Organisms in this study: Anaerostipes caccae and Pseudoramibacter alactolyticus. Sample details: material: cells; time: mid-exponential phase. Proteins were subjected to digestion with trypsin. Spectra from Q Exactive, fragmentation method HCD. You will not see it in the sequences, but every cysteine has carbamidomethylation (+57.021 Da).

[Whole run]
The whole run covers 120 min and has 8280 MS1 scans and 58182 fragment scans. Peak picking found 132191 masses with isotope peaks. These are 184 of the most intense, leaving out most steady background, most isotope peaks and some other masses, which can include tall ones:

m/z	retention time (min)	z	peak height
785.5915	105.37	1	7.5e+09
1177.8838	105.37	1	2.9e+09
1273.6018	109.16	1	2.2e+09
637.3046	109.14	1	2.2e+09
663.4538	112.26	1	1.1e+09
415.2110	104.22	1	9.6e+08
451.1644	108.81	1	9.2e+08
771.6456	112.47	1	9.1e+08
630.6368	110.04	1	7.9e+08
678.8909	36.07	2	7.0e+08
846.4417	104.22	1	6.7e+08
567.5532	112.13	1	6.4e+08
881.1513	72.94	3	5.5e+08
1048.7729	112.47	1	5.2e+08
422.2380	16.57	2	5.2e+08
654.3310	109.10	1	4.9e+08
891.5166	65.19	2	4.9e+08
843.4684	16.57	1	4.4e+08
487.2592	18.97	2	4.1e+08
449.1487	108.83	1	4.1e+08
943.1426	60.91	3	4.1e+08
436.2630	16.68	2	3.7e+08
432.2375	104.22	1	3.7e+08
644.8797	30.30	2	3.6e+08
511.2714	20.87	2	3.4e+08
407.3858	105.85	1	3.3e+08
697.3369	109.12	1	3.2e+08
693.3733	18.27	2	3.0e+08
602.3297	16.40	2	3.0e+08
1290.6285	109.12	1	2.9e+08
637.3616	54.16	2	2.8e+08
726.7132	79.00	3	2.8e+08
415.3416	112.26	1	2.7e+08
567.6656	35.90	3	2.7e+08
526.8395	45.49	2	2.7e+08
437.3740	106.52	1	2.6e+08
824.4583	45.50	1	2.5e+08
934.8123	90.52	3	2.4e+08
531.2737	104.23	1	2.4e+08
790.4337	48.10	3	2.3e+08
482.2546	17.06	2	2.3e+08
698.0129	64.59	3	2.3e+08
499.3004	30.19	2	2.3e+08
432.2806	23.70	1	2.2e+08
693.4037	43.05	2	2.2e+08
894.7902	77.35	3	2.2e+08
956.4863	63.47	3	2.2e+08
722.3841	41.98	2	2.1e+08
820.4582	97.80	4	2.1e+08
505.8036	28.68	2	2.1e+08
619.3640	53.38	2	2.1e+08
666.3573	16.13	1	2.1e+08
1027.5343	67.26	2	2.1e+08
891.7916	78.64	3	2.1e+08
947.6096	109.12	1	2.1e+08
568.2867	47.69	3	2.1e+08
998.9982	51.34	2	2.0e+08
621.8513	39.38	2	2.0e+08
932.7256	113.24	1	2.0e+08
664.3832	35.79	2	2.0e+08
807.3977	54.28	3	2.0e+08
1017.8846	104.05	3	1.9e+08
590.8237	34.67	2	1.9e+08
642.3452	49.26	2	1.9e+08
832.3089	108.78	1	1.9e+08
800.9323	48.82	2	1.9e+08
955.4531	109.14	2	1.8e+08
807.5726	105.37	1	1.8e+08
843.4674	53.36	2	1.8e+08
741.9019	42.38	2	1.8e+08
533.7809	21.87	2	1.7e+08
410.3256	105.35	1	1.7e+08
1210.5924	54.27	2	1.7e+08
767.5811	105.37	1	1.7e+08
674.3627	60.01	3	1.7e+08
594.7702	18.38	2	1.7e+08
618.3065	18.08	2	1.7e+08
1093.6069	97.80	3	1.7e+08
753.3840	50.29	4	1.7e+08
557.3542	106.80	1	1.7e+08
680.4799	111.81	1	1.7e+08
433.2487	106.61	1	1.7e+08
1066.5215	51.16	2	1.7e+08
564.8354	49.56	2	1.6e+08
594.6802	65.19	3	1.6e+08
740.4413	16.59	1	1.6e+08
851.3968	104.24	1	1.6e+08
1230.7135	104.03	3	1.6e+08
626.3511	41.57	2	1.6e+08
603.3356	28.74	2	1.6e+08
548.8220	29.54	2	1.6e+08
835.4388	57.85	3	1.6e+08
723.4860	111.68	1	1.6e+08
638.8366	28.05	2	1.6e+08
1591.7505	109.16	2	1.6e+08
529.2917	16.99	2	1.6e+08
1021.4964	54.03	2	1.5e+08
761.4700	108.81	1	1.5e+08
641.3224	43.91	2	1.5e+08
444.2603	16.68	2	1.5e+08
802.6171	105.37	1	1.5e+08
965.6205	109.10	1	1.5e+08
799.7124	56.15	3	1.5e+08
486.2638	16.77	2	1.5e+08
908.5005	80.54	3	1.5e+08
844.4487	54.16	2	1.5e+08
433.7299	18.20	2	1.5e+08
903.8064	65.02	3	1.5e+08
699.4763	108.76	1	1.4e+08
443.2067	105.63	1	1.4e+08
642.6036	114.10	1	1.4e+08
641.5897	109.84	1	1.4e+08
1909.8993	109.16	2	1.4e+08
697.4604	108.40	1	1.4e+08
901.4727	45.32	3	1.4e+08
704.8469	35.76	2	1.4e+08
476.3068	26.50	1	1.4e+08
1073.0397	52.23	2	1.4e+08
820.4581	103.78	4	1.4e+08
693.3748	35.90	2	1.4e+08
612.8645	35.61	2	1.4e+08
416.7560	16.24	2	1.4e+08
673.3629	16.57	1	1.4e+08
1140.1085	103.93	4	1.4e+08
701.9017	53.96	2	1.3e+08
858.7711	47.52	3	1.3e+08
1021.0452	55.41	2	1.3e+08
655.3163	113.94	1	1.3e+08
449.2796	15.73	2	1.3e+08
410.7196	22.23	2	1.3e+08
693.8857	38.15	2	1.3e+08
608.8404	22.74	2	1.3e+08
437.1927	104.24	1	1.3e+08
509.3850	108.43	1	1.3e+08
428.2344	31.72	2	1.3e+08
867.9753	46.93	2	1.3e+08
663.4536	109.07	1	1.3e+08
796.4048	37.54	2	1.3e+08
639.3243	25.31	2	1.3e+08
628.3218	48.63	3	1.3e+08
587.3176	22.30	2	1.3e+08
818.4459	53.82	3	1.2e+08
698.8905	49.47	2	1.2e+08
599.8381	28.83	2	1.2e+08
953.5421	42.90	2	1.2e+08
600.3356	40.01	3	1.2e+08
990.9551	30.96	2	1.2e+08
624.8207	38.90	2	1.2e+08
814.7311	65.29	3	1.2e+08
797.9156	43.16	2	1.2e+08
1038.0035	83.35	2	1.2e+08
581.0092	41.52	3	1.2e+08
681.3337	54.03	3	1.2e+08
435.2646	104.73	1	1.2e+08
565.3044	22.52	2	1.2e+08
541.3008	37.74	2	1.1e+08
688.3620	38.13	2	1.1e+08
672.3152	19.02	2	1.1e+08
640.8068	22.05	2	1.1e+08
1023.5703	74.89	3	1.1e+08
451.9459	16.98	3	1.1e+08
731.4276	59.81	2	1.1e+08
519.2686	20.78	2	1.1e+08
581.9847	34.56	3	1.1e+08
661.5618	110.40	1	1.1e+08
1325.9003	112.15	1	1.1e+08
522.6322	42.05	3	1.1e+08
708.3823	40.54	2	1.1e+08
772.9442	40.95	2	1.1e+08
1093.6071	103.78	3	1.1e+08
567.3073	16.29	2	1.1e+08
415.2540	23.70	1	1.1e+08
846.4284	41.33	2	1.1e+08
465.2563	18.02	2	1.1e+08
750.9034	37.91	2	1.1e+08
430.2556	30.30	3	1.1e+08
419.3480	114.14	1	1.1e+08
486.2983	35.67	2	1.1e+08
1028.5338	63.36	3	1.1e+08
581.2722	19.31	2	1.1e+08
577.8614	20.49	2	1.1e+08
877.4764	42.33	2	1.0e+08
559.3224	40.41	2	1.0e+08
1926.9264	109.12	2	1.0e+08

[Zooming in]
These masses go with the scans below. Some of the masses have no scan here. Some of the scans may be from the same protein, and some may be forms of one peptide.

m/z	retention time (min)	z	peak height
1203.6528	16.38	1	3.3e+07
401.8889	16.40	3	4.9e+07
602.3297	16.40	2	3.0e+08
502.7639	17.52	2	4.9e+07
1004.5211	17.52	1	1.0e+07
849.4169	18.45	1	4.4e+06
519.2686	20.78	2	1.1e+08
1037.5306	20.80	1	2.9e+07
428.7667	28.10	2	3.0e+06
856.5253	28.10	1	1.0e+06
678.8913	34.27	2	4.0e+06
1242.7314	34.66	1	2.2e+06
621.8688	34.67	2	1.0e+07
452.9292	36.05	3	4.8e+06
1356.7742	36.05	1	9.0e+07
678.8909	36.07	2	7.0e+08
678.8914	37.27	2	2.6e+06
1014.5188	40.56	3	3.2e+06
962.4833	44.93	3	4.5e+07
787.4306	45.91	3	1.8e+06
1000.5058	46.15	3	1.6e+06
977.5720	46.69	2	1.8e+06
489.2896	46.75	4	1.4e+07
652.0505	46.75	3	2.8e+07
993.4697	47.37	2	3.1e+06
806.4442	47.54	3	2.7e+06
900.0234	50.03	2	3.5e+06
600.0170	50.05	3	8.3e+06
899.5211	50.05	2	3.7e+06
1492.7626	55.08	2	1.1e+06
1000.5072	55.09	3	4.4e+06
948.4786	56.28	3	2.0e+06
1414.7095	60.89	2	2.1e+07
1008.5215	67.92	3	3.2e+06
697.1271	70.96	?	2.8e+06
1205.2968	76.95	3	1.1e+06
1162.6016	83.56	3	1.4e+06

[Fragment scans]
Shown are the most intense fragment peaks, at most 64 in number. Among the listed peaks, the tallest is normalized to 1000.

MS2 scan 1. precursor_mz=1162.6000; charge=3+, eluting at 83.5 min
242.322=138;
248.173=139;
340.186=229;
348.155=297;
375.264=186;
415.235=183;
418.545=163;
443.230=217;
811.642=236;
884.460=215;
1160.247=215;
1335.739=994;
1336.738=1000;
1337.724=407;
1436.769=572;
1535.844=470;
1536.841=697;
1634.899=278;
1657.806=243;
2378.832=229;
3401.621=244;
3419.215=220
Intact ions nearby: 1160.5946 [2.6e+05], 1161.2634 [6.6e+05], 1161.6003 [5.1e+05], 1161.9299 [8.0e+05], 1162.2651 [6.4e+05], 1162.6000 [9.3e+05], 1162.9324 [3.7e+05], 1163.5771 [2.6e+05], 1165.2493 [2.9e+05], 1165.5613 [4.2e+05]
Matched peaks:
340.186  internal-PEL
348.155  b3
443.230  b4-H2O
1335.739  y11
1336.738  y11 isotope
1436.769  y12
1535.844  y13
1536.841  y13 isotope
1634.899  y14
Candidates, best first:
1. EFAIVNVGDLNAFDENTVVTPELLLEYGFVR isolated at M+2 [55%]
Source protein: Large ribosomal subunit protein uL15 (rplO, E6MHK7), if the peptide is right

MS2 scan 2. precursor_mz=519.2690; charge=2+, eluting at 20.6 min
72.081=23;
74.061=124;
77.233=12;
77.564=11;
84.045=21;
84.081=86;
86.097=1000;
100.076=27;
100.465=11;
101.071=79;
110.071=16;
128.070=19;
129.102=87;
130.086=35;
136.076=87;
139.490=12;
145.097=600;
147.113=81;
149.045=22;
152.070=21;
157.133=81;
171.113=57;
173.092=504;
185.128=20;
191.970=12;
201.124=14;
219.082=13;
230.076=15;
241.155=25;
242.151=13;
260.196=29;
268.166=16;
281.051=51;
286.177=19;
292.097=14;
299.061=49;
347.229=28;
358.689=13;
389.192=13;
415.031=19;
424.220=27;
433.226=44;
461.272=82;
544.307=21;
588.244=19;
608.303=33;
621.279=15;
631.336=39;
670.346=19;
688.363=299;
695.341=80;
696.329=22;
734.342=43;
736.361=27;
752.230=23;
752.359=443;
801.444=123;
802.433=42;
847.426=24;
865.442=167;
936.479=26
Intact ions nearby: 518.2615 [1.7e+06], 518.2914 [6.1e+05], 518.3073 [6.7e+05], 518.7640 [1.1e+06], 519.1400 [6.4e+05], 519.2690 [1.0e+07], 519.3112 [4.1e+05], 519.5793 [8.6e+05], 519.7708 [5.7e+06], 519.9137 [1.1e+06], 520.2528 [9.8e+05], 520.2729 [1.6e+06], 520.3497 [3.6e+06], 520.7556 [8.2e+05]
Matched peaks:
74.061  a1
84.081  Imm-K-NH3
86.097  Imm-L/I
129.102  y1-H2O
130.086  y1-NH3
145.097  a2
147.113  y1
157.133  internal-AI-CO
171.113  internal-IG
173.092  b2
185.128  internal-AI
201.124  internal-SL
242.151  internal-AIG
260.196  y2
268.166  b3-H2O
286.177  b3
292.097  internal-GSM[Oxidation]
347.229  y3
424.220  y9-H2O^2+
433.226  y9^2+
461.272  y5
544.307  y6-CH4SO
608.303  y6
631.336  y7-CH4SO
688.363  y8-CH4SO
695.341  y7
734.342  y8-H2O
752.359  y8
801.444  y9-CH4SO
847.426  y9-H2O
865.442  y9
936.479  y10
Candidates, best first:
1. TAIGSM[Oxidation]GGSLK [99%]
Source protein: Acetyl-CoA acetyltransferase (HMP0721_1667, E6MHW2)

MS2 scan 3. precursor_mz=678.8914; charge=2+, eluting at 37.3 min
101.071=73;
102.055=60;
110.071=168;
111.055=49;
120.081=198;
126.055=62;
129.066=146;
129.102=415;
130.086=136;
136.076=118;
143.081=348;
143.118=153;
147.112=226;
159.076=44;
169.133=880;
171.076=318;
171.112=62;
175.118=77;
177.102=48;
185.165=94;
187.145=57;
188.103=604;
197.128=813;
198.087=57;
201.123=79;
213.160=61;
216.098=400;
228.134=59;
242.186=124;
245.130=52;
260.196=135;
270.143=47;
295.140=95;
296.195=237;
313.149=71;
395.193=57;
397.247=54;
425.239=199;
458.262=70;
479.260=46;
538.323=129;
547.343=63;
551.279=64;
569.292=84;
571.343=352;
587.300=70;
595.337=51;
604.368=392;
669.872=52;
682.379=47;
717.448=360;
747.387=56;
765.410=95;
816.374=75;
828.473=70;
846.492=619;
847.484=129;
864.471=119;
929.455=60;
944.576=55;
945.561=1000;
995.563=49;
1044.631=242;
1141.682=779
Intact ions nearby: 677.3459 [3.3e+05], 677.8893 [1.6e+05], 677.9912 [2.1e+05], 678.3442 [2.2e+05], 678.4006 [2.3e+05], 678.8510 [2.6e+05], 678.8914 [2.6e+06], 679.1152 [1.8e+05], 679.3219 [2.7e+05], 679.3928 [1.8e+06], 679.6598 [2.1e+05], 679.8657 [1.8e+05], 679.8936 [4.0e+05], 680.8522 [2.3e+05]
Matched peaks:
102.055  Imm-E
129.102  y1-H2O
130.086  y1-NH3
143.118  internal-LG-CO
147.112  y1
169.133  internal-PV-CO
171.112  internal-LG
185.165  internal-VI-CO
188.103  a2
197.128  internal-PV
198.087  b2-H2O
201.123  internal-TV
213.160  internal-VI
216.098  b2
242.186  y2-H2O
260.196  y2
295.140  b3-H2O
296.195  internal-PVV
313.149  b3
395.193  b4-NH3
397.247  internal-TPVV
425.239  internal-PVVE
538.323  internal-PVVEL
547.343  y5
571.343  y11^2+
604.368  y6
717.448  y7
828.473  y8-H2O
846.492  y8
945.561  y9
1044.631  y10
1141.682  y11
Candidates, best first:
1. NTPVVELGSTVIK [99%]
Source protein: Acetyl-CoA acetyltransferase (HMP0721_1667, E6MHW2)

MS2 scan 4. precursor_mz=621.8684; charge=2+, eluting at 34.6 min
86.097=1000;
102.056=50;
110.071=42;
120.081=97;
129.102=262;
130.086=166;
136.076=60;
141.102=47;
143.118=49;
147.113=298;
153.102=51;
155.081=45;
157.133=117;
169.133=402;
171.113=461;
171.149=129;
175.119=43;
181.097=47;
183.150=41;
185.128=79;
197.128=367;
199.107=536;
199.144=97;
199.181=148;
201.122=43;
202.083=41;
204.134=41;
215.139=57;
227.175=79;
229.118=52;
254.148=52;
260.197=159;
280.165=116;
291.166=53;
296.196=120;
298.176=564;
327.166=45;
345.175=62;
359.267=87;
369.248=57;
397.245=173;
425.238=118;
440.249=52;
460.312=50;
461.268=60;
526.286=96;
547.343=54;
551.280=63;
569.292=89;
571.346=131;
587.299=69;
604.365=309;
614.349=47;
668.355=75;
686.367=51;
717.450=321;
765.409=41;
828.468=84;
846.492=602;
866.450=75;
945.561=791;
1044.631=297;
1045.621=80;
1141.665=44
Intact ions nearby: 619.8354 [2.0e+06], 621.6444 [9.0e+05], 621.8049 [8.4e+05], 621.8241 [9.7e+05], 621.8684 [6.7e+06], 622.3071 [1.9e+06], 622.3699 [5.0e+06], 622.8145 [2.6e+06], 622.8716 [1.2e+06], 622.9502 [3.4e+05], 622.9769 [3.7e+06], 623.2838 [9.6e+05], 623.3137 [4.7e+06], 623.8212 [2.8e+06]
Against scan 3, this peptide measures about 114.05 Da lighter. The peaks in common include that scan's y2, y5, y6, y7, y8, y9, y10 and y11^2+. Moved by the same mass: that scan's b3 to 199.107 (b2 here).
Matched peaks:
86.097  Imm-L/I
102.056  Imm-E
129.102  y1-H2O
130.086  y1-NH3
147.113  y1
169.133  internal-PV-CO
171.113  a2
171.149  internal-VV-CO
181.097  b2-H2O
197.128  internal-PV
199.107  b2
199.144  internal-VV
201.122  internal-TV
229.118  internal-VE
260.197  y2
280.165  b3-H2O
296.196  internal-PVV
298.176  b3
345.175  internal-GSTV
359.267  y3
369.248  a4
397.245  b4
425.238  internal-PVVE
460.312  y4
526.286  b5
547.343  y5
571.346  y11^2+
604.365  y6
717.450  y7
765.409  b8-H2O
846.492  y8
945.561  y9
1044.631  y10
Candidates, best first:
1. TPVVELGSTVIK [99%]
Source protein: Acetyl-CoA acetyltransferase (HMP0721_1667, E6MHW2)

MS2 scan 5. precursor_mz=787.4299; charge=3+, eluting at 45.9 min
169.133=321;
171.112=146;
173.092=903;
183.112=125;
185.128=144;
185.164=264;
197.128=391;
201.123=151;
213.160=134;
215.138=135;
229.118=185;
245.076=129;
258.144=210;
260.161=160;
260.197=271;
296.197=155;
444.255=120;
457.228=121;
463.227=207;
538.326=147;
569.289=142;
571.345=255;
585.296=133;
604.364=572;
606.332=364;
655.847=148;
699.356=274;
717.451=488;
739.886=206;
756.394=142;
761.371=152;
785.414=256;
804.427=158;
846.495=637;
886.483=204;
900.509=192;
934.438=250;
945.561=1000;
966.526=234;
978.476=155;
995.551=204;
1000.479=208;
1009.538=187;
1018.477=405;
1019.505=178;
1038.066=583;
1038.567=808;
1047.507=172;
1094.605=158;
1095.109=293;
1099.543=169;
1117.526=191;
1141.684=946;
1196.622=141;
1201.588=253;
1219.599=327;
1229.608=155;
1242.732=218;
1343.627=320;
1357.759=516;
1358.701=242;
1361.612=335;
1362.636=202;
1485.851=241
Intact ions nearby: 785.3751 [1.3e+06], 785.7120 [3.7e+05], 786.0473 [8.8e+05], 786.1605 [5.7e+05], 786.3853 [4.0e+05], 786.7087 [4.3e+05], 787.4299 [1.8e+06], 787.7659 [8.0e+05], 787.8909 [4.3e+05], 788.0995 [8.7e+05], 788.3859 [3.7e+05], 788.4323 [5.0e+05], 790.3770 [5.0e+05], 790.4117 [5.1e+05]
Against scan 3, this peptide measures about 1003.50 Da heavier. Recurring here: scan 3's y2, y6, y7, y8, y9, y11 and y11^2+. Shifted by that mass: that scan's b2 to 1219.599 (b13 here).
Matched peaks:
169.133  internal-PV-CO
171.112  internal-IG
173.092  b2
183.112  internal-SL-H2O
185.128  internal-AI
185.164  internal-VI-CO
197.128  internal-PV
201.123  internal-SL
213.160  internal-VI
229.118  internal-VE
258.144  internal-IGS
260.197  y2
296.197  internal-PVV
538.326  internal-PVVEL
571.345  y11^2+
604.364  y6
699.356  b15-H2O^2+
717.451  y7
846.495  y8
900.509  y18^2+
945.561  y9
1009.538  y20^2+
1038.066  y21^2+
1038.567  y21^2+ isotope
1094.605  y22^2+
1095.109  y22^2+ isotope
1141.684  y11
1201.588  b13-H2O
1219.599  b13
1242.732  y12
1357.759  y13
1485.851  y14
Candidates, best first:
1. TAIGSMGGSLKN[Deamidated]TPVVELGSTVIK [99%]
Source protein: Acetyl-CoA acetyltransferase (HMP0721_1667, E6MHW2)

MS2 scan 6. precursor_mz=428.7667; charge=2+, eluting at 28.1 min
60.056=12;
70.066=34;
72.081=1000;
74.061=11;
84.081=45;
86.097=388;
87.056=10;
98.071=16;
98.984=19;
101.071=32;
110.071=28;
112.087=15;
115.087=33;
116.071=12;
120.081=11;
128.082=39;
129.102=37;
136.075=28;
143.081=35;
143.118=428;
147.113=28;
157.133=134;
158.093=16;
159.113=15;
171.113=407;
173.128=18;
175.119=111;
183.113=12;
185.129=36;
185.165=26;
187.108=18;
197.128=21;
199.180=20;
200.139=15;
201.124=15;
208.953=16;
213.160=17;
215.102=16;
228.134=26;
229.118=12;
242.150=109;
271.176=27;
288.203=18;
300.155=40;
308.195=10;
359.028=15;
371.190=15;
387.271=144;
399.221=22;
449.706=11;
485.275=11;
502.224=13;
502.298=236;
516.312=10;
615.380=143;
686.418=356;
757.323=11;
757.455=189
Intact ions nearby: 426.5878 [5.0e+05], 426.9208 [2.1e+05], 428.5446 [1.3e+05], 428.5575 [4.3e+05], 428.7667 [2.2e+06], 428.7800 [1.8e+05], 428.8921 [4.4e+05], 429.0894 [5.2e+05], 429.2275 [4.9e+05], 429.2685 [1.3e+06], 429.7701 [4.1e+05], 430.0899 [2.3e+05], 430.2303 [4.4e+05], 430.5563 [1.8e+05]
Matched peaks:
72.081  Imm-V
86.097  Imm-L/I
112.087  Imm-R-NH3
115.087  internal-AA-CO
143.081  internal-AA
143.118  a2
157.133  internal-AI-CO
158.093  y1-NH3
171.113  b2
175.119  y1
185.129  internal-AI
185.165  internal-VL-CO
187.108  internal-DV-CO
201.124  internal-ID-CO
213.160  internal-VL
215.102  internal-DV
229.118  internal-ID
242.150  b3
271.176  y2-NH3
288.203  y2
300.155  internal-AID
308.195  y5^2+
371.190  internal-AAID
387.271  y3
399.221  internal-AIDV
485.275  y4-NH3
502.298  y4
615.380  y5
686.418  y6
757.455  y7
Candidates, best first:
1. VAAIDVLR [99%]
Source protein: Large ribosomal subunit protein bL19 (rplS, E6MEP2)

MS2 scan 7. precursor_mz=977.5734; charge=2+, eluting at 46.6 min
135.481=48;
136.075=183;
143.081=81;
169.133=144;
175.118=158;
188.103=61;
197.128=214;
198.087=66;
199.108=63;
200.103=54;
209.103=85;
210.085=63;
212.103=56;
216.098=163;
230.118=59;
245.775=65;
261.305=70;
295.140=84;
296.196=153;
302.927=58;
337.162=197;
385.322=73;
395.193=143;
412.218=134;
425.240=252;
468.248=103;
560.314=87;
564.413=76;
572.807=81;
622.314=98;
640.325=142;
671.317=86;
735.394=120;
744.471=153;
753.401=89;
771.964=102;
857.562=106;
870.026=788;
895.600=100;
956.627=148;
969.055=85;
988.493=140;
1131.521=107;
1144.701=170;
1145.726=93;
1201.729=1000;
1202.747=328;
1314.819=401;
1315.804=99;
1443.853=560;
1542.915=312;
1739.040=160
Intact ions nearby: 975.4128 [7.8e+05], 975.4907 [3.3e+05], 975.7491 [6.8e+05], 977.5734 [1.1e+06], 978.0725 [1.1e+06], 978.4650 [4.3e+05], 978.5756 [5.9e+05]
Compared with scan 3, this peptide measures about 597.36 Da heavier. Recurring here: scan 3's b2. Moved by the same mass: that scan's y1 to 744.471 (y6 here), y2 to 857.562 (y7 here), y5 to 1144.701 (y10 here), y6 to 1201.729 (y11 here), y7 to 1314.819 (y12 here).
Matched peaks:
169.133  internal-PV-CO
175.118  y1
188.103  a2
197.128  internal-PV
198.087  b2-H2O
199.108  internal-TP
216.098  b2
295.140  b3-H2O
296.196  internal-PVV
395.193  b4-NH3
412.218  b4
425.240  internal-PVVE
622.314  b6-H2O
640.325  b6
735.394  b7-H2O
744.471  y6
771.964  y14^2+
857.562  y7
870.026  y16^2+
956.627  y8
969.055  prec-NH3^2+
1144.701  y10
1201.729  y11
1314.819  y12
1443.853  y13
1542.915  y14
1739.040  y16
Candidates, best first:
1. NTPVVELGSTVIKEAIKR [99%]
Source protein: Acetyl-CoA acetyltransferase (HMP0721_1667, E6MHW2)

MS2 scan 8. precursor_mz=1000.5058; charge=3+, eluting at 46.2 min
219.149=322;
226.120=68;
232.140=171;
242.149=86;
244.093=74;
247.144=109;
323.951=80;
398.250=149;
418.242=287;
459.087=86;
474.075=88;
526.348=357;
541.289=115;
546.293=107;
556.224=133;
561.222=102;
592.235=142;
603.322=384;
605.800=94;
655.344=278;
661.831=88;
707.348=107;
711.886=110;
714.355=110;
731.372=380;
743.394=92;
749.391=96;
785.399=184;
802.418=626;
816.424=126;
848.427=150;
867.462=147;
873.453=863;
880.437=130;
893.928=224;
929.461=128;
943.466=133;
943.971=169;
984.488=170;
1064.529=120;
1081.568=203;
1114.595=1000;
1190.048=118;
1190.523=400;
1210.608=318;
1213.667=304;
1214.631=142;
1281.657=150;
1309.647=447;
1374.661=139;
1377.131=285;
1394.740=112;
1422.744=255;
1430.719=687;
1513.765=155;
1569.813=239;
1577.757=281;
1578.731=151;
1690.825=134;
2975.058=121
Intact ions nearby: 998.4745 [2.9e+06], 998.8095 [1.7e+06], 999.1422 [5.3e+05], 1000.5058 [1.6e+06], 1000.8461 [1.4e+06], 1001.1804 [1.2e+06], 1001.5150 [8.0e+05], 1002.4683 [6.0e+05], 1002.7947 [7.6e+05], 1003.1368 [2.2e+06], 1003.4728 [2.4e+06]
Matched peaks:
232.140  y2
242.149  internal-LQ
398.250  b4
418.242  y4
526.348  b5
541.289  b10^2+
546.293  y5
556.224  internal-PEDVD
603.322  y6
605.800  b11^2+
655.344  b12^2+
707.348  y14-NH3^2+
711.886  b13^2+
714.355  y7-NH3
731.372  y7
785.399  b14^2+
802.418  y8
867.462  b8
873.453  y9
893.928  b16^2+
943.466  b17^2+
943.971  b17^2+ isotope
984.488  y10-NH3
1064.529  b10-NH3
1081.568  b10
1114.595  y11
1210.608  b11
1213.667  y12
1422.744  b13
1430.719  y14
1513.765  y15-CH4SO
1569.813  b14
1577.757  y15
1690.825  y16
Candidates, best first:
1. RAGIKPEDVDEVLM[Oxidation]GCVLQAAQGQSVGR [99%]
Source protein: Acetyl-CoA acetyltransferase (HMP0721_1667, E6MHW2)

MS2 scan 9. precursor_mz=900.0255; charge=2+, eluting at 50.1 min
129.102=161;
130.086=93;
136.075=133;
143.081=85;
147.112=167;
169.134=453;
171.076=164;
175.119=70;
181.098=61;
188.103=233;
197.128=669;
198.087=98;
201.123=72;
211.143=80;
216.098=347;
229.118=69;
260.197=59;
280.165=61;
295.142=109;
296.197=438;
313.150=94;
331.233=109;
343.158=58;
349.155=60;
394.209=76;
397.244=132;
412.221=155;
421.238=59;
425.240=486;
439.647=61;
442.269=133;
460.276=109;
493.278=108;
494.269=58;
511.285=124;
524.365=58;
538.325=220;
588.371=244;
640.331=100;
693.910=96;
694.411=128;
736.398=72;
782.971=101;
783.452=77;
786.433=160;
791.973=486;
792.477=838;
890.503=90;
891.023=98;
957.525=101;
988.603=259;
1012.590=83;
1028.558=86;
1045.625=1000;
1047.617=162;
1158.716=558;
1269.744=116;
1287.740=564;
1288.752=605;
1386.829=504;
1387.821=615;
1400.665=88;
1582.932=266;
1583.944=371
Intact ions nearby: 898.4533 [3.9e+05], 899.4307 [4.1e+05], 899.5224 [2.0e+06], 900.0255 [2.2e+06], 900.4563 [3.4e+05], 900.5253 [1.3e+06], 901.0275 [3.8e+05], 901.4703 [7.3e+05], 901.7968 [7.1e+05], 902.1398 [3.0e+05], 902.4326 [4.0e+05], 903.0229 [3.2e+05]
Matched peaks:
129.102  y1-H2O
130.086  y1-NH3
147.112  y1
169.134  internal-PV-CO
188.103  a2
197.128  internal-PV
198.087  b2-H2O
201.123  internal-TV
216.098  b2
229.118  internal-VE
260.197  y2
295.142  b3-H2O
296.197  internal-PVV
313.150  b3
331.233  y3
394.209  b4-H2O
397.244  internal-TPVV
412.221  b4
425.240  internal-PVVE
442.269  y4-H2O
460.276  y4
493.278  b5-H2O
494.269  b5-NH3
511.285  b5
538.325  internal-PVVEL
588.371  y5
640.331  b6
693.910  y13^2+
694.411  y13^2+ isotope
736.398  b7-NH3
782.971  y15-H2O^2+
783.452  y15-NH3^2+
791.973  y15^2+
792.477  y15^2+ isotope
890.503  prec-H2O^2+
988.603  y9
1045.625  y10
1158.716  y11
1269.744  y12-H2O
1287.740  y12
1288.752  y12 isotope
1386.829  y13
1387.821  y13 isotope
1582.932  y15
1583.944  y15 isotope
Candidates, best first:
1. NTPVVELGSTVIKEAIK isolated at M+1 [99%]
Source protein: Acetyl-CoA acetyltransferase (HMP0721_1667, E6MHW2)

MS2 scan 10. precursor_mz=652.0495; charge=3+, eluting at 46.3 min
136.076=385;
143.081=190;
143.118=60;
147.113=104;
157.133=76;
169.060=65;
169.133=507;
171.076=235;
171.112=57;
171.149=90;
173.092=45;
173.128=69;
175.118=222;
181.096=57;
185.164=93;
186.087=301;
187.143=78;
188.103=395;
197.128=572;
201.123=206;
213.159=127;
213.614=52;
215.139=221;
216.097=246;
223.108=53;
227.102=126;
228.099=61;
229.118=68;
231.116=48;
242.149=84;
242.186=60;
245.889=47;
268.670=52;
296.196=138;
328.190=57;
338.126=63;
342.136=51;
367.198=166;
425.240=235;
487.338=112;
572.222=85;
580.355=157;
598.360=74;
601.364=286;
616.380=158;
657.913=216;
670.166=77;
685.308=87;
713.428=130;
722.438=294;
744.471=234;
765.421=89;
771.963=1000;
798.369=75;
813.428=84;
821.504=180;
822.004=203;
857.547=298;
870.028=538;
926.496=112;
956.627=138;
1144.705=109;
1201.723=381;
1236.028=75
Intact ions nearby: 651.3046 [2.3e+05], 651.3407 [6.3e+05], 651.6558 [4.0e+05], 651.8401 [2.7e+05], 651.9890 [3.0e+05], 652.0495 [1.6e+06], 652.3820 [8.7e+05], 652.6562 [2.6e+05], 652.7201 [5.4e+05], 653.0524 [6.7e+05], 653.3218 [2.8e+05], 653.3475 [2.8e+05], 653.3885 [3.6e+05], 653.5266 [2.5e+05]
The same neutral mass as scan 7, at another charge and at about the same time. Recurring here: that scan's y1, y6, y7, y8, y10, y11, y14^2+ and y16^2+.
Matched peaks:
143.118  internal-LG-CO
169.133  internal-PV-CO
171.112  internal-LG
173.128  internal-TV-CO
175.118  y1
185.164  internal-VI-CO
188.103  a2
197.128  internal-PV
201.123  internal-TV
213.159  internal-VI
216.097  b2
229.118  internal-VE
242.186  internal-IK
296.196  internal-PVV
425.240  internal-PVVE
487.338  y4
580.355  y16^3+
598.360  y5-H2O
601.364  y11^2+
616.380  y5
657.913  y12^2+
713.428  y13-H2O^2+
722.438  y13^2+
744.471  y6
771.963  y14^2+
821.504  y15^2+
822.004  y15^2+ isotope
857.547  y7
870.028  y16^2+
956.627  y8
1144.705  y10
1201.723  y11
Candidates, best first:
1. NTPVVELGSTVIKEAIKR [99%]
Source protein: Acetyl-CoA acetyltransferase (HMP0721_1667, E6MHW2)

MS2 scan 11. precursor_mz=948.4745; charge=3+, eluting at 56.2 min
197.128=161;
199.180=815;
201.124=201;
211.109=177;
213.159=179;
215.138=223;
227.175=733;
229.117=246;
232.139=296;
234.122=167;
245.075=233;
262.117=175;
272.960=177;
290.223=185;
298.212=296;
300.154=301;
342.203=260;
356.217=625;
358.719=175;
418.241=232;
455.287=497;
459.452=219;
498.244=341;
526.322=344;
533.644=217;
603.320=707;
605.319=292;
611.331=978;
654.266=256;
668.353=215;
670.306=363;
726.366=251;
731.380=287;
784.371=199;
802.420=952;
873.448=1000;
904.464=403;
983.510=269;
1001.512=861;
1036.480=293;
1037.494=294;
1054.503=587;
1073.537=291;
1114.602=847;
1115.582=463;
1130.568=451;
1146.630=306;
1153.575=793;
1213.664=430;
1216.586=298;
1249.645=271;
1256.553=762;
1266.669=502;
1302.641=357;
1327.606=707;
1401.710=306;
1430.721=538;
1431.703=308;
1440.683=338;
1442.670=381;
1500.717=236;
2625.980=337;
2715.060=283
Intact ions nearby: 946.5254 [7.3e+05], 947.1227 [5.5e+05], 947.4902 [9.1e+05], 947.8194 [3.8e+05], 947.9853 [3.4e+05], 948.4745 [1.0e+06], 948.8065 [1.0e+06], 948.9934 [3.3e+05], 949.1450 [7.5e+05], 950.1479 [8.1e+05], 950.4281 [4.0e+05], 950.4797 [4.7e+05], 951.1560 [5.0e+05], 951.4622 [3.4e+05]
Relative to scan 8, this peptide measures about 156.09 Da lighter. The peaks in common include that scan's y4, y6, y7, y8, y9, y11, y12 and y14. Shifted by that mass: scan 8's b11 to 1054.503 (b10 here), b13 to 1266.669 (b12 here).
Matched peaks:
232.139  y2
342.203  internal-EVL
418.241  y4
603.320  y6
731.380  y7
802.420  y8
873.448  y9
983.510  y10-H2O
1001.512  y10
1036.480  b10-H2O
1037.494  b10-NH3
1054.503  b10
1114.602  y11
1153.575  b11
1213.664  y12
1249.645  b12-NH3
1266.669  b12
1430.721  y14
Candidates, best first:
1. AGIKPEDVDEVLM[Oxidation]GCVLQAAQGQSVGR [99%]
Source protein: Acetyl-CoA acetyltransferase (HMP0721_1667, E6MHW2)

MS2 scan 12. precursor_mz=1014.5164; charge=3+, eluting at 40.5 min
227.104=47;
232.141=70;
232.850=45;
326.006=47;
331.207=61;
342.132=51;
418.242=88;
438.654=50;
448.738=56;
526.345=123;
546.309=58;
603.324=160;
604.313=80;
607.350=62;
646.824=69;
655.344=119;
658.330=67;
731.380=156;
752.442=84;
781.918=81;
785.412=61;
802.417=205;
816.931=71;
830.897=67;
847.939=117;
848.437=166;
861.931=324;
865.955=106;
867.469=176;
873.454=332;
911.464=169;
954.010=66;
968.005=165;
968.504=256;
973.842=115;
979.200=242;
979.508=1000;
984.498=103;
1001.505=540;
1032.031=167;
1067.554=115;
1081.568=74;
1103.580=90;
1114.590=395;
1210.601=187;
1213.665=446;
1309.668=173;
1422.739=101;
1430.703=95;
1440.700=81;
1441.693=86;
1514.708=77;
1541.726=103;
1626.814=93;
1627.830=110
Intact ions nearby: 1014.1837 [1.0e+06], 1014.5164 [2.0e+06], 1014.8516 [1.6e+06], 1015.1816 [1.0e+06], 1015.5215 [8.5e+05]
Compared with scan 8, this peptide measures about 42.03 Da heavier. Shared peaks include scan 8's y4, y6, y7, y8, y9, y11, y12 and y14.
Matched peaks:
232.141  y2
331.207  y3
342.132  internal-PED
418.242  y4
546.309  y5
603.324  y6
731.380  y7
802.417  y8
873.454  y9
984.498  y10-NH3
1001.505  y10
1114.590  y11
1213.665  y12
1430.703  y14
Candidates, best first:
1. RAGIK[Acetyl]PEDVDEVLM[Oxidation]GCVLQAAQGQSVGR [85%]
2. [Acetyl]-RAGIKPEDVDEVLM[Oxidation]GCVLQAAQGQSVGR [5%]
Same sequence; the site is what is uncertain.
Source protein: Acetyl-CoA acetyltransferase (HMP0721_1667, E6MHW2)

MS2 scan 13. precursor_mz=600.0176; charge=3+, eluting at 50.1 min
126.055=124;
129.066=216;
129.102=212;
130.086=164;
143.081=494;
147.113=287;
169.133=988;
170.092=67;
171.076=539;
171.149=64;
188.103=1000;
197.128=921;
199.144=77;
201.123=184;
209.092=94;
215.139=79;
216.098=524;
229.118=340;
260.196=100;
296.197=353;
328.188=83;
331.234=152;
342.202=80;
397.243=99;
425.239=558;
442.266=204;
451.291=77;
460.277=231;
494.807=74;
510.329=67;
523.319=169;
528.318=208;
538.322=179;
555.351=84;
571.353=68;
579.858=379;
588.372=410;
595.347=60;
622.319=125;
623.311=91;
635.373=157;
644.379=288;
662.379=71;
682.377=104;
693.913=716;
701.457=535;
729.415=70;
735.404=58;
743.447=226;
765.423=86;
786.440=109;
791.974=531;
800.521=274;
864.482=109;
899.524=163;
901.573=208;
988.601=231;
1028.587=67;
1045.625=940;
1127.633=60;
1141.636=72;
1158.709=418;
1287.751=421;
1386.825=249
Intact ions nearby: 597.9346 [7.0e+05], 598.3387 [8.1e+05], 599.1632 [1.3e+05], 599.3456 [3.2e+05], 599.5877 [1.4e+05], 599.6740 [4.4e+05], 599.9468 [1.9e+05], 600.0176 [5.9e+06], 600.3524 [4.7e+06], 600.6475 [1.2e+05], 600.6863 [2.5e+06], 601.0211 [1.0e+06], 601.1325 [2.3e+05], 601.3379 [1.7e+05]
Compared with scan 10, this peptide measures about 156.10 Da lighter. Recurring here: scan 10's b2. Moved by the same mass: that scan's y4 to 331.234 (y3 here), y5 to 460.277 (y4 here), y6 to 588.372 (y5 here), y7 to 701.457 (y6 here), y8 to 800.521 (y7 here).
Matched peaks:
129.102  y1-H2O
130.086  y1-NH3
147.113  y1
169.133  internal-PV-CO
171.149  internal-VV-CO
188.103  a2
197.128  internal-PV
199.144  internal-VV
201.123  internal-TV
216.098  b2
229.118  internal-VE
260.196  y2
296.197  internal-PVV
328.188  internal-VVE
331.234  y3
342.202  internal-VEL
397.243  internal-TPVV
425.239  internal-PVVE
442.266  y4-H2O
451.291  y8^2+
460.277  y4
494.807  y9^2+
523.319  y10^2+
528.318  y15^3+
538.322  internal-PVVEL
579.858  y11^2+
588.372  y5
595.347  internal-PVVELG
622.319  b6-H2O
635.373  y12-H2O^2+
644.379  y12^2+
693.913  y13^2+
701.457  y6
735.404  b7-H2O
743.447  y14^2+
791.974  y15^2+
800.521  y7
899.524  prec^2+
901.573  y8
988.601  y9
1045.625  y10
1158.709  y11
1287.751  y12
1386.825  y13
Candidates, best first:
1. NTPVVELGSTVIKEAIK [99%]
Source protein: Acetyl-CoA acetyltransferase (HMP0721_1667, E6MHW2)

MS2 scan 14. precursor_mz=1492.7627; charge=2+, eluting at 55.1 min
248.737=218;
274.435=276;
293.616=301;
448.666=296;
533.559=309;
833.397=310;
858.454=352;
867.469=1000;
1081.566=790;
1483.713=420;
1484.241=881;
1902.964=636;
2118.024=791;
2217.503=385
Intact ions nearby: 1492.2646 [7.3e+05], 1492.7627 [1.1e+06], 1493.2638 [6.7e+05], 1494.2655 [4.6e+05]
Matched peaks:
867.469  b8
1081.566  b10
1902.964  y18
Candidates, best first:
1. RAGIKPEDVDEVLMGCVLQAAQGQSVGR isolated at M+1 [60%]
Source protein: Acetyl-CoA acetyltransferase (HMP0721_1667, E6MHW2), if the peptide is right

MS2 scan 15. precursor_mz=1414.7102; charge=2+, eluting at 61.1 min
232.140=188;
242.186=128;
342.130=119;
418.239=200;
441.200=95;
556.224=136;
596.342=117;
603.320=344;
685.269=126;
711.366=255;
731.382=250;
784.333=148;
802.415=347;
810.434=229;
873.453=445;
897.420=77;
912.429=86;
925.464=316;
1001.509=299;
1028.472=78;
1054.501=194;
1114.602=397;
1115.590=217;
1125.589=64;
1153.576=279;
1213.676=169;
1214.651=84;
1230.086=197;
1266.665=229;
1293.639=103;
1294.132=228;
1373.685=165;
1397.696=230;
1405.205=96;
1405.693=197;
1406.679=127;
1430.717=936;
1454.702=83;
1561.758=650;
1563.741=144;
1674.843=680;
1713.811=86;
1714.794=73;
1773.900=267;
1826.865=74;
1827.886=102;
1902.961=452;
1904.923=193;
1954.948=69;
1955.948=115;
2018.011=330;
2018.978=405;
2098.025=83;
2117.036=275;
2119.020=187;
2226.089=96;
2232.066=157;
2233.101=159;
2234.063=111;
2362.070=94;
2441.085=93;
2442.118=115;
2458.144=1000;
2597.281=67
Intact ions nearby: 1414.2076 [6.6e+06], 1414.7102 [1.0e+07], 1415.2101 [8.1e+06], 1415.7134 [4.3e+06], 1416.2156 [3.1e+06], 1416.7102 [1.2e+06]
Matched peaks:
232.140  y2
242.186  internal-IK
342.130  internal-PED
418.239  y4
441.200  internal-PEDV
556.224  internal-PEDVD
596.342  b6
603.320  y6
685.269  internal-PEDVDE
711.366  b7
731.382  y7
802.415  y8
810.434  b8
873.453  y9
925.464  b9
1001.509  y10
1054.501  b10
1114.602  y11
1153.576  b11
1213.676  y12
1266.665  b12
1293.639  y24^2+
1294.132  y24^2+ isotope
1373.685  y13
1397.696  b13
1405.205  prec-H2O^2+
1405.693  prec-NH3^2+
1430.717  y14
1454.702  b14
1561.758  y15
1674.843  y16
1713.811  b16
1773.900  y17
1902.961  y18
1954.948  b18
1955.948  b18 isotope
2018.011  y19
2117.036  y20
2232.066  y21
2458.144  y23
Candidates, best first:
1. AGIKPEDVDEVLMGCVLQAAQGQSVGR isolated at M+1 [99%]
Source protein: Acetyl-CoA acetyltransferase (HMP0721_1667, E6MHW2)

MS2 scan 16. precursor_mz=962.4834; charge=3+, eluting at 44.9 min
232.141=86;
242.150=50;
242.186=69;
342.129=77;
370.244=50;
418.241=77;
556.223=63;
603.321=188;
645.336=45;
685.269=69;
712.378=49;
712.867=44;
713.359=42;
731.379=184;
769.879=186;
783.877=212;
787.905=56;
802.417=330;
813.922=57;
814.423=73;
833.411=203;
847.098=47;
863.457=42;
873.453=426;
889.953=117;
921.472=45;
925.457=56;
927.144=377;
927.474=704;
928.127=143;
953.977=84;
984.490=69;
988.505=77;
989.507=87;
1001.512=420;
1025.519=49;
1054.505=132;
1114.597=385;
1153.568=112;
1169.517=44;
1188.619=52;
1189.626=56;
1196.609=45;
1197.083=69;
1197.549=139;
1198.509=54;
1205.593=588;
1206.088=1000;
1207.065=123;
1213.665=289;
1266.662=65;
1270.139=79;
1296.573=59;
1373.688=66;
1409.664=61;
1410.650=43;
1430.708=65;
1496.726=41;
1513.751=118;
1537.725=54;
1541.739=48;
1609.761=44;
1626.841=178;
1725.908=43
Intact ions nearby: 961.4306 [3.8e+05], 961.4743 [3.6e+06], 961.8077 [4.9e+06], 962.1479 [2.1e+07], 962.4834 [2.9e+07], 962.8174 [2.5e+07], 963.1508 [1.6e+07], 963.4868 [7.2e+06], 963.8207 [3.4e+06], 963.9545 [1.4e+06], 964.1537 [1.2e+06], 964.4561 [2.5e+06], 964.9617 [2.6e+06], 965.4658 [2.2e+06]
Relative to scan 11, this peptide measures about 42.03 Da heavier. Recurring here: that scan's y6, y7, y8, y9, y10, y11, y12 and y14.
Matched peaks:
232.141  y2
242.150  b3
342.129  internal-PED
418.241  y4
556.223  internal-PEDVD
603.321  y6
685.269  internal-PEDVDE
731.379  y7
802.417  y8
873.453  y9
984.490  y10-NH3
1001.512  y10
1114.597  y11
1213.665  y12
1373.688  y13
1430.708  y14
1513.751  y15-CH4SO
1626.841  y16-CH4SO
1725.908  y17-CH4SO
Candidates, best first:
1. AGIK[Acetyl]PEDVDEVLM[Oxidation]GCVLQAAQGQSVGR [90%]
Source protein: Acetyl-CoA acetyltransferase (HMP0721_1667, E6MHW2)

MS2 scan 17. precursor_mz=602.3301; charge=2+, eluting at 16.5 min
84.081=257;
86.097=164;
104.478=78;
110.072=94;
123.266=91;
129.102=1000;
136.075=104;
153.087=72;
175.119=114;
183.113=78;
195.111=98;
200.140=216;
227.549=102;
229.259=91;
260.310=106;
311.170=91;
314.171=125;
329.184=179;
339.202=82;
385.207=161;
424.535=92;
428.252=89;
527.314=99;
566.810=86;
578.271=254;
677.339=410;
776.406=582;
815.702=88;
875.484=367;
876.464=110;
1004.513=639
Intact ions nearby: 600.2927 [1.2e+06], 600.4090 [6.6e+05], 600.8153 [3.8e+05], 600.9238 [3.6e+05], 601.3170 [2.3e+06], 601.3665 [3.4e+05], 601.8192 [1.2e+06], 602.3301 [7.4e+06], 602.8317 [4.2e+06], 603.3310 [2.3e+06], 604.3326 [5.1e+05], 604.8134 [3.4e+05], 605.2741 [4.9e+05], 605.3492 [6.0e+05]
Matched peaks:
84.081  Imm-K-NH3
175.119  y1
183.113  b2-NH3
200.140  b2
311.170  b3-H2O
329.184  b3
428.252  b4
527.314  b5
566.810  y10^2+
578.271  y5
677.339  y6
776.406  y7
875.484  y8
1004.513  y9
Candidates, best first:
1. AKEVVVVSGCR [99%]
Source protein: Acetyl-CoA acetyltransferase (HMP0721_1667, E6MHW2)

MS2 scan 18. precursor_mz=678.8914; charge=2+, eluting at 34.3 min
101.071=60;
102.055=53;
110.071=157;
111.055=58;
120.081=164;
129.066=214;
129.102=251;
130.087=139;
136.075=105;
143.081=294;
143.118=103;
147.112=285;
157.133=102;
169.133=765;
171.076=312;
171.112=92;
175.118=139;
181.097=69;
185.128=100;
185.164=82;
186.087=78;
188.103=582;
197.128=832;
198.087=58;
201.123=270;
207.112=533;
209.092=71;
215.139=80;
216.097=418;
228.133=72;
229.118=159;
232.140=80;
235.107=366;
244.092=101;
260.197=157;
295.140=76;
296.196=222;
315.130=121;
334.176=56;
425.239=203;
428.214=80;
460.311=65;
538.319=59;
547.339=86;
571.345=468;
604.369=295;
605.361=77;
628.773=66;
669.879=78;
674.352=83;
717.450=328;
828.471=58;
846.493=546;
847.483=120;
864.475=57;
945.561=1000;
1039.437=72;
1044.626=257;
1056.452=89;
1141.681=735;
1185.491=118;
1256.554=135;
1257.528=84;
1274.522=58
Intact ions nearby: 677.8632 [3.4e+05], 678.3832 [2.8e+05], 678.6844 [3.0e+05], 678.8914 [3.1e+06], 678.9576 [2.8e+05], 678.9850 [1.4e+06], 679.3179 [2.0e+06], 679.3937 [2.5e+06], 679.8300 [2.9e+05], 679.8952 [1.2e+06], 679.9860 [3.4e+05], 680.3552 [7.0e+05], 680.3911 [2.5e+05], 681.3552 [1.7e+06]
Same precursor as scan 3, but 3 min earlier. Recurring here: that scan's y5, y6, y7, y8, y9, y10, y11 and y11^2+.
Matched peaks:
102.055  Imm-E
129.102  y1-H2O
130.087  y1-NH3
143.118  internal-LG-CO
147.112  y1
169.133  internal-PV-CO
171.112  internal-LG
188.103  a2
197.128  internal-PV
198.087  b2-H2O
201.123  internal-TV
216.097  b2
229.118  internal-VE
260.197  y2
295.140  b3-H2O
296.196  internal-PVV
425.239  internal-PVVE
460.311  y4
538.319  internal-PVVEL
547.339  y5
571.345  y11^2+
604.369  y6
669.879  prec-H2O^2+
717.450  y7
828.471  y8-H2O
846.493  y8
945.561  y9
1044.626  y10
1141.681  y11
Candidates, best first:
1. NTPVVELGSTVIK [99%]
Source protein: Acetyl-CoA acetyltransferase (HMP0721_1667, E6MHW2)

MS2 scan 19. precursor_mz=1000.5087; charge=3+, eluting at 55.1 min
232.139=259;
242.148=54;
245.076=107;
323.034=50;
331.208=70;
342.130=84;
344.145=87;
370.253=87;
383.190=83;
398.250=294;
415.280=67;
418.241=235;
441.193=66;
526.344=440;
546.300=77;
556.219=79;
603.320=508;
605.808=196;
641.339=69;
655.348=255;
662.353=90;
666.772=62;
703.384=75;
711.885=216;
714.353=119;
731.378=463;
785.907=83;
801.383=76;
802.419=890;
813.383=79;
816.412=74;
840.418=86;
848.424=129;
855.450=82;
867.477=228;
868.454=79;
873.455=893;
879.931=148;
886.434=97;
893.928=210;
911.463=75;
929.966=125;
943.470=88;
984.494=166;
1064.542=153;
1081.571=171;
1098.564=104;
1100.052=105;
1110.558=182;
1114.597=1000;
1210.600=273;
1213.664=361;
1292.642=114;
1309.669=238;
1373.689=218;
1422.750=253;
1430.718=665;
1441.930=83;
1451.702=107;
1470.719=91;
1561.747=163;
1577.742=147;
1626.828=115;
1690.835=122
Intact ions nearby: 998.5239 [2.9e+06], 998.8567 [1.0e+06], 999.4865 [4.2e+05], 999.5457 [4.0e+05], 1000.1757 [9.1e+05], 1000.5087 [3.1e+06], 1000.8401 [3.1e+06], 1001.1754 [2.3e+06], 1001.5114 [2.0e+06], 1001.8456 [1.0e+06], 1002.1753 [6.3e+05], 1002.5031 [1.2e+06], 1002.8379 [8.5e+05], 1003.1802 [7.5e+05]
Same precursor as scan 8, but 9 min later. Recurring here: that scan's y7, y8, y9, y11, y12, y14, y15 and y16.
Matched peaks:
232.139  y2
242.148  internal-LQ
245.076  internal-ED
331.208  y3
342.130  internal-PED
344.145  internal-EDV
398.250  b4
418.241  y4
526.344  b5
546.300  y5
603.320  y6
605.808  b11^2+
655.348  b12^2+
711.885  b13^2+
714.353  y7-NH3
731.378  y7
802.419  y8
855.450  y9-H2O
867.477  b8
873.455  y9
886.434  y17-H2O^2+
893.928  b16^2+
943.470  b17^2+
984.494  y10-NH3
1064.542  b10-NH3
1081.571  b10
1114.597  y11
1210.600  b11
1213.664  y12
1292.642  b12-NH3
1309.669  b12
1373.689  y13
1422.750  b13
1430.718  y14
1577.742  y15
1626.828  b15
1690.835  y16
Candidates, best first:
1. RAGIKPEDVDEVLM[Oxidation]GCVLQAAQGQSVGR [99%]
Source protein: Acetyl-CoA acetyltransferase (HMP0721_1667, E6MHW2)

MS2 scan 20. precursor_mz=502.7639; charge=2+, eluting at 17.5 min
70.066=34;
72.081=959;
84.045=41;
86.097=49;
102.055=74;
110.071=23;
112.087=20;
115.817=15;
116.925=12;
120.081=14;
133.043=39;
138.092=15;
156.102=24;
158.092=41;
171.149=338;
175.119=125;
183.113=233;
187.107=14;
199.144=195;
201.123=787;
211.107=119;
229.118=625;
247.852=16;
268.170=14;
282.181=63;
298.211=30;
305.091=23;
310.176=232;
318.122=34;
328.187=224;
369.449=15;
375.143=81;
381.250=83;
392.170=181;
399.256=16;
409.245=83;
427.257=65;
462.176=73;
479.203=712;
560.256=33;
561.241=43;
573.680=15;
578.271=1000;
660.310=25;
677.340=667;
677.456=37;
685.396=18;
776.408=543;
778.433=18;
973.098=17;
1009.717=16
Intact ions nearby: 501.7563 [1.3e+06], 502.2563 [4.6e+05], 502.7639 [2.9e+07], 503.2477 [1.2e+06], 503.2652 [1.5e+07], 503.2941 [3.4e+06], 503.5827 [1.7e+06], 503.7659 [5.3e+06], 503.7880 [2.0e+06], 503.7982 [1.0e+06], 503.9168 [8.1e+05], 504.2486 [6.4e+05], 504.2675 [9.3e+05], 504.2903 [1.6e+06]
Relative to scan 17, this peptide measures about 199.13 Da lighter. Recurring here: scan 17's y1, y5, y6 and y7. Shifted by that mass: that scan's b4 to 229.118 (b2 here), b5 to 328.187 (b3 here).
Matched peaks:
72.081  Imm-V
84.045  Imm-E-H2O
102.055  a1
112.087  Imm-R-NH3
133.043  Imm-C(cam)
158.092  y1-NH3
171.149  internal-VV-CO
175.119  y1
187.107  internal-VS
199.144  internal-VV
201.123  a2
211.107  b2-H2O
229.118  b2
298.211  internal-VVV
305.091  internal-SGC
310.176  b3-H2O
318.122  y2-NH3
328.187  b3
375.143  y3-NH3
392.170  y3
409.245  b4-H2O
427.257  b4
462.176  y4-NH3
479.203  y4
560.256  y5-H2O
561.241  y5-NH3
578.271  y5
660.310  y6-NH3
677.340  y6
776.408  y7
Candidates, best first:
1. EVVVVSGCR [99%]
Source protein: Acetyl-CoA acetyltransferase (HMP0721_1667, E6MHW2)

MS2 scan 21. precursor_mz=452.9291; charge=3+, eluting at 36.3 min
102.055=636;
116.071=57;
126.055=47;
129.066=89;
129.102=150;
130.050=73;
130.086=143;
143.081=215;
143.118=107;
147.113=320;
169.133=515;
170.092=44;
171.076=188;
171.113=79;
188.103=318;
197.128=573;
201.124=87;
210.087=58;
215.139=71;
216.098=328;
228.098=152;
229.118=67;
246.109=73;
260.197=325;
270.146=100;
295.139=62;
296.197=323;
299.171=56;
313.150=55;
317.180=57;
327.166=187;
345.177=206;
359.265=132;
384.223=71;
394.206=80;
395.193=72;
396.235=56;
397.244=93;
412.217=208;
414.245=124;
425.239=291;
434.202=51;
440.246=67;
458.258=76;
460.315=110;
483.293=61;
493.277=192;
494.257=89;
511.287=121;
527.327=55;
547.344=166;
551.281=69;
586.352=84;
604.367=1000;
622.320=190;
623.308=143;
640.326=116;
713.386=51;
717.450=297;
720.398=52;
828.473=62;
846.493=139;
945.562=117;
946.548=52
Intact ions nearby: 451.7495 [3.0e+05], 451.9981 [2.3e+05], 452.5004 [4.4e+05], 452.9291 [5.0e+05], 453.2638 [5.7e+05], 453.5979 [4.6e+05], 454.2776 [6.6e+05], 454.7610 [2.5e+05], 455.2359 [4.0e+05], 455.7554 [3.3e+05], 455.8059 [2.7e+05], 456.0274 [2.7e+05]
Same neutral mass as scan 3, in a different charge state. Recurring here: scan 3's b3, y1, y2, y5, y6, y7, y8 and y9.
Matched peaks:
102.055  Imm-E
129.102  y1-H2O
130.086  y1-NH3
143.118  internal-LG-CO
147.113  y1
169.133  internal-PV-CO
171.113  internal-LG
188.103  a2
197.128  internal-PV
201.124  internal-TV
216.098  b2
228.098  internal-GST-H2O
229.118  internal-VE
246.109  internal-GST
260.197  y2
295.139  b3-H2O
296.197  internal-PVV
313.150  b3
345.177  internal-GSTV
359.265  y3
384.223  a4
394.206  b4-H2O
395.193  b4-NH3
397.244  internal-TPVV
412.217  b4
425.239  internal-PVVE
460.315  y4
483.293  a5
493.277  b5-H2O
494.257  b5-NH3
511.287  b5
547.344  y5
586.352  y6-H2O
604.367  y6
622.320  b6-H2O
623.308  b6-NH3
640.326  b6
717.450  y7
846.493  y8
945.562  y9
Candidates, best first:
1. NTPVVELGSTVIK [99%]
Source protein: Acetyl-CoA acetyltransferase (HMP0721_1667, E6MHW2)

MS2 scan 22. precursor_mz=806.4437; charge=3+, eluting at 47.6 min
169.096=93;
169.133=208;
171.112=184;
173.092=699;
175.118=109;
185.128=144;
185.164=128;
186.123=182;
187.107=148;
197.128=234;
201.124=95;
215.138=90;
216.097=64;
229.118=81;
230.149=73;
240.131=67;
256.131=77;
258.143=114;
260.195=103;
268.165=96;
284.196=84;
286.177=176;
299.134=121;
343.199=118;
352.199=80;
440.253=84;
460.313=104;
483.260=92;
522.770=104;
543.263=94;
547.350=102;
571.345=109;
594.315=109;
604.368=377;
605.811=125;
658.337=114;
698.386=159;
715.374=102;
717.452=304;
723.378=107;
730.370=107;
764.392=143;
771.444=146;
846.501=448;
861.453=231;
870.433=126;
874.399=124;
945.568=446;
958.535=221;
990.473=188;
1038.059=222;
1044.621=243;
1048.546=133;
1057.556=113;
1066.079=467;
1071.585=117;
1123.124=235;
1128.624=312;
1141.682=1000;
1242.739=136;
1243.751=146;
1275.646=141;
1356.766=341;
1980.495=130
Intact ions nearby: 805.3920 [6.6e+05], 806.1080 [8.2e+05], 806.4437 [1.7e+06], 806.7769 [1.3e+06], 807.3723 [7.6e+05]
Relative to scan 2, the neutral mass is about 1379.79 Da heavier. The peaks in common include scan 2's b2, b3 and y2. Shifted by that mass, divided by the ion's charge: scan 2's y9^2+ to 1123.124 (y22^2+ here).
Matched peaks:
169.133  internal-PV-CO
171.112  internal-IG
173.092  b2
185.128  internal-AI
197.128  internal-PV
201.124  internal-SL
216.097  internal-NT
229.118  internal-VE
258.143  internal-IGS
260.195  y2
268.165  b3-H2O
284.196  internal-LK[Acetyl]
286.177  b3
343.199  b4
460.313  y4
483.260  internal-K[Acetyl]NTP
547.350  y5
571.345  y11^2+
604.368  y6
717.452  y7
846.501  y8
945.568  y9
1038.059  y20^2+
1044.621  y10
1057.556  y21-H2O^2+
1123.124  y22^2+
1141.682  y11
1242.739  y12
1243.751  y12 isotope
1356.766  y13
Candidates, best first:
1. TAIGSM[Oxidation]GGSLK[Acetyl]NTPVVELGSTVIK [90%]
Source protein: Acetyl-CoA acetyltransferase (HMP0721_1667, E6MHW2)

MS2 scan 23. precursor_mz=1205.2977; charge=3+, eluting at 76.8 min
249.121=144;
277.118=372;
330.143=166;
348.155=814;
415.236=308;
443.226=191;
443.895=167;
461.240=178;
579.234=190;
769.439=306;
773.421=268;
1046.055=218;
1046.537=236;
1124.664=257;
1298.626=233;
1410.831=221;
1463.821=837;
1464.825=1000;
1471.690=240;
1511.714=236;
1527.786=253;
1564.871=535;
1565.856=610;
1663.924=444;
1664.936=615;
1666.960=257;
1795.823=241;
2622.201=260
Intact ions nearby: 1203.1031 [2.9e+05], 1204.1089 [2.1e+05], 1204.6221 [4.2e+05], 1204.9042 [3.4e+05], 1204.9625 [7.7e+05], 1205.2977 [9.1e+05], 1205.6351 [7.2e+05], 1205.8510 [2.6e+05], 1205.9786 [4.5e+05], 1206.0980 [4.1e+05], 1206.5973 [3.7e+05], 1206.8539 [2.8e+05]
Matched peaks:
249.121  a2
277.118  b2
330.143  b3-H2O
348.155  b3
443.226  b4-H2O
461.240  b4
769.439  y6
773.421  b7
1124.664  y9
1463.821  y12
1464.825  y12 isotope
1564.871  y13
1663.924  y14
1664.936  y14 isotope
Candidates, best first:
1. EFAIVNVGDLNAFDENTVVTPELLLEYGFVRK isolated at M+2 [85%]
Source protein: Large ribosomal subunit protein uL15 (rplO, E6MHK7)

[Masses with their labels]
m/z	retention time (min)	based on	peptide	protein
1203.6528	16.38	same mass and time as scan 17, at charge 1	AKEVVVVSGCR	Acetyl-CoA acetyltransferase (E6MHW2)
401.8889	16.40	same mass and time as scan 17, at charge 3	AKEVVVVSGCR	Acetyl-CoA acetyltransferase (E6MHW2)
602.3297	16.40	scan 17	AKEVVVVSGCR	Acetyl-CoA acetyltransferase (E6MHW2)
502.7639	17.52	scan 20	EVVVVSGCR	Acetyl-CoA acetyltransferase (E6MHW2)
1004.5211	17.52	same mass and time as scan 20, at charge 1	EVVVVSGCR	Acetyl-CoA acetyltransferase (E6MHW2)
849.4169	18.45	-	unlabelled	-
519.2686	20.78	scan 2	TAIGSM[Oxidation]GGSLK	Acetyl-CoA acetyltransferase (E6MHW2)
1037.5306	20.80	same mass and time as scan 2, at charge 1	TAIGSM[Oxidation]GGSLK	Acetyl-CoA acetyltransferase (E6MHW2)
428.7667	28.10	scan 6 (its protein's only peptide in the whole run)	VAAIDVLR	rplS (rests on one peptide)
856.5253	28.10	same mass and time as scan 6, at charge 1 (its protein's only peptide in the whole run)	VAAIDVLR	rplS (rests on one peptide)
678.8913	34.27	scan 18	NTPVVELGSTVIK	Acetyl-CoA acetyltransferase (E6MHW2)
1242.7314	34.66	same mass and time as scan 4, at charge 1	TPVVELGSTVIK	Acetyl-CoA acetyltransferase (E6MHW2)
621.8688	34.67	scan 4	TPVVELGSTVIK	Acetyl-CoA acetyltransferase (E6MHW2)
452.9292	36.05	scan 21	NTPVVELGSTVIK	Acetyl-CoA acetyltransferase (E6MHW2)
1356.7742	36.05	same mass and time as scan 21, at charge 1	NTPVVELGSTVIK	Acetyl-CoA acetyltransferase (E6MHW2)
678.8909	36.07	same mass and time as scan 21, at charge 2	NTPVVELGSTVIK	Acetyl-CoA acetyltransferase (E6MHW2)
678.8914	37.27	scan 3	NTPVVELGSTVIK	Acetyl-CoA acetyltransferase (E6MHW2)
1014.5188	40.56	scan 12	RAGIK[Acetyl]PEDVDEVLM[Oxidation]GCVLQAAQGQSVGR (site uncertain)	Acetyl-CoA acetyltransferase (E6MHW2)
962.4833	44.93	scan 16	AGIK[Acetyl]PEDVDEVLM[Oxidation]GCVLQAAQGQSVGR	Acetyl-CoA acetyltransferase (E6MHW2)
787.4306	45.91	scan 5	TAIGSMGGSLKN[Deamidated]TPVVELGSTVIK	Acetyl-CoA acetyltransferase (E6MHW2)
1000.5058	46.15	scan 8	RAGIKPEDVDEVLM[Oxidation]GCVLQAAQGQSVGR	Acetyl-CoA acetyltransferase (E6MHW2)
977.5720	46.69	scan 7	NTPVVELGSTVIKEAIKR	Acetyl-CoA acetyltransferase (E6MHW2)
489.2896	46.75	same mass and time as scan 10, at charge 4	NTPVVELGSTVIKEAIKR	Acetyl-CoA acetyltransferase (E6MHW2)
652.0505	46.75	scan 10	NTPVVELGSTVIKEAIKR	Acetyl-CoA acetyltransferase (E6MHW2)
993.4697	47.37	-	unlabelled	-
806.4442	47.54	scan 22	TAIGSM[Oxidation]GGSLK[Acetyl]NTPVVELGSTVIK	Acetyl-CoA acetyltransferase (E6MHW2)
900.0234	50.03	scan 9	NTPVVELGSTVIKEAIK isolated at M+1	Acetyl-CoA acetyltransferase (E6MHW2)
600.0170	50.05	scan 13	NTPVVELGSTVIKEAIK	Acetyl-CoA acetyltransferase (E6MHW2)
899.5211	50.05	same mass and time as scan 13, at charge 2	NTPVVELGSTVIKEAIK	Acetyl-CoA acetyltransferase (E6MHW2)
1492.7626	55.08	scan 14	RAGIKPEDVDEVLMGCVLQAAQGQSVGR isolated at M+1 (uncertain)	Acetyl-CoA acetyltransferase (E6MHW2), if the peptide is right
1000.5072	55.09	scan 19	RAGIKPEDVDEVLM[Oxidation]GCVLQAAQGQSVGR	Acetyl-CoA acetyltransferase (E6MHW2)
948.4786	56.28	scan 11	AGIKPEDVDEVLM[Oxidation]GCVLQAAQGQSVGR	Acetyl-CoA acetyltransferase (E6MHW2)
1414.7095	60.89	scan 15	AGIKPEDVDEVLMGCVLQAAQGQSVGR isolated at M+1	Acetyl-CoA acetyltransferase (E6MHW2)
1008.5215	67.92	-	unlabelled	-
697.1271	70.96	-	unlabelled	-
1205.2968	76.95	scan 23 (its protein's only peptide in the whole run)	EFAIVNVGDLNAFDENTVVTPELLLEYGFVRK isolated at M+2	rplO (rests on one peptide)
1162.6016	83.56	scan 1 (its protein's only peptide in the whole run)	EFAIVNVGDLNAFDENTVVTPELLLEYGFVR isolated at M+2 (uncertain)	rplO, if the peptide is right (rests on one peptide)

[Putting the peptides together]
- Scans 2, 3, 4, 5, 7, 8, 9, 10, 11, 12, 13, 15, 16, 17, 18, 19, 20, 21 and 22: 10 peptides of Acetyl-CoA acetyltransferase (HMP0721_1667, E6MHW2). These scans cover residues 7-73 of its 399 residues. Scan 14 may belong here too.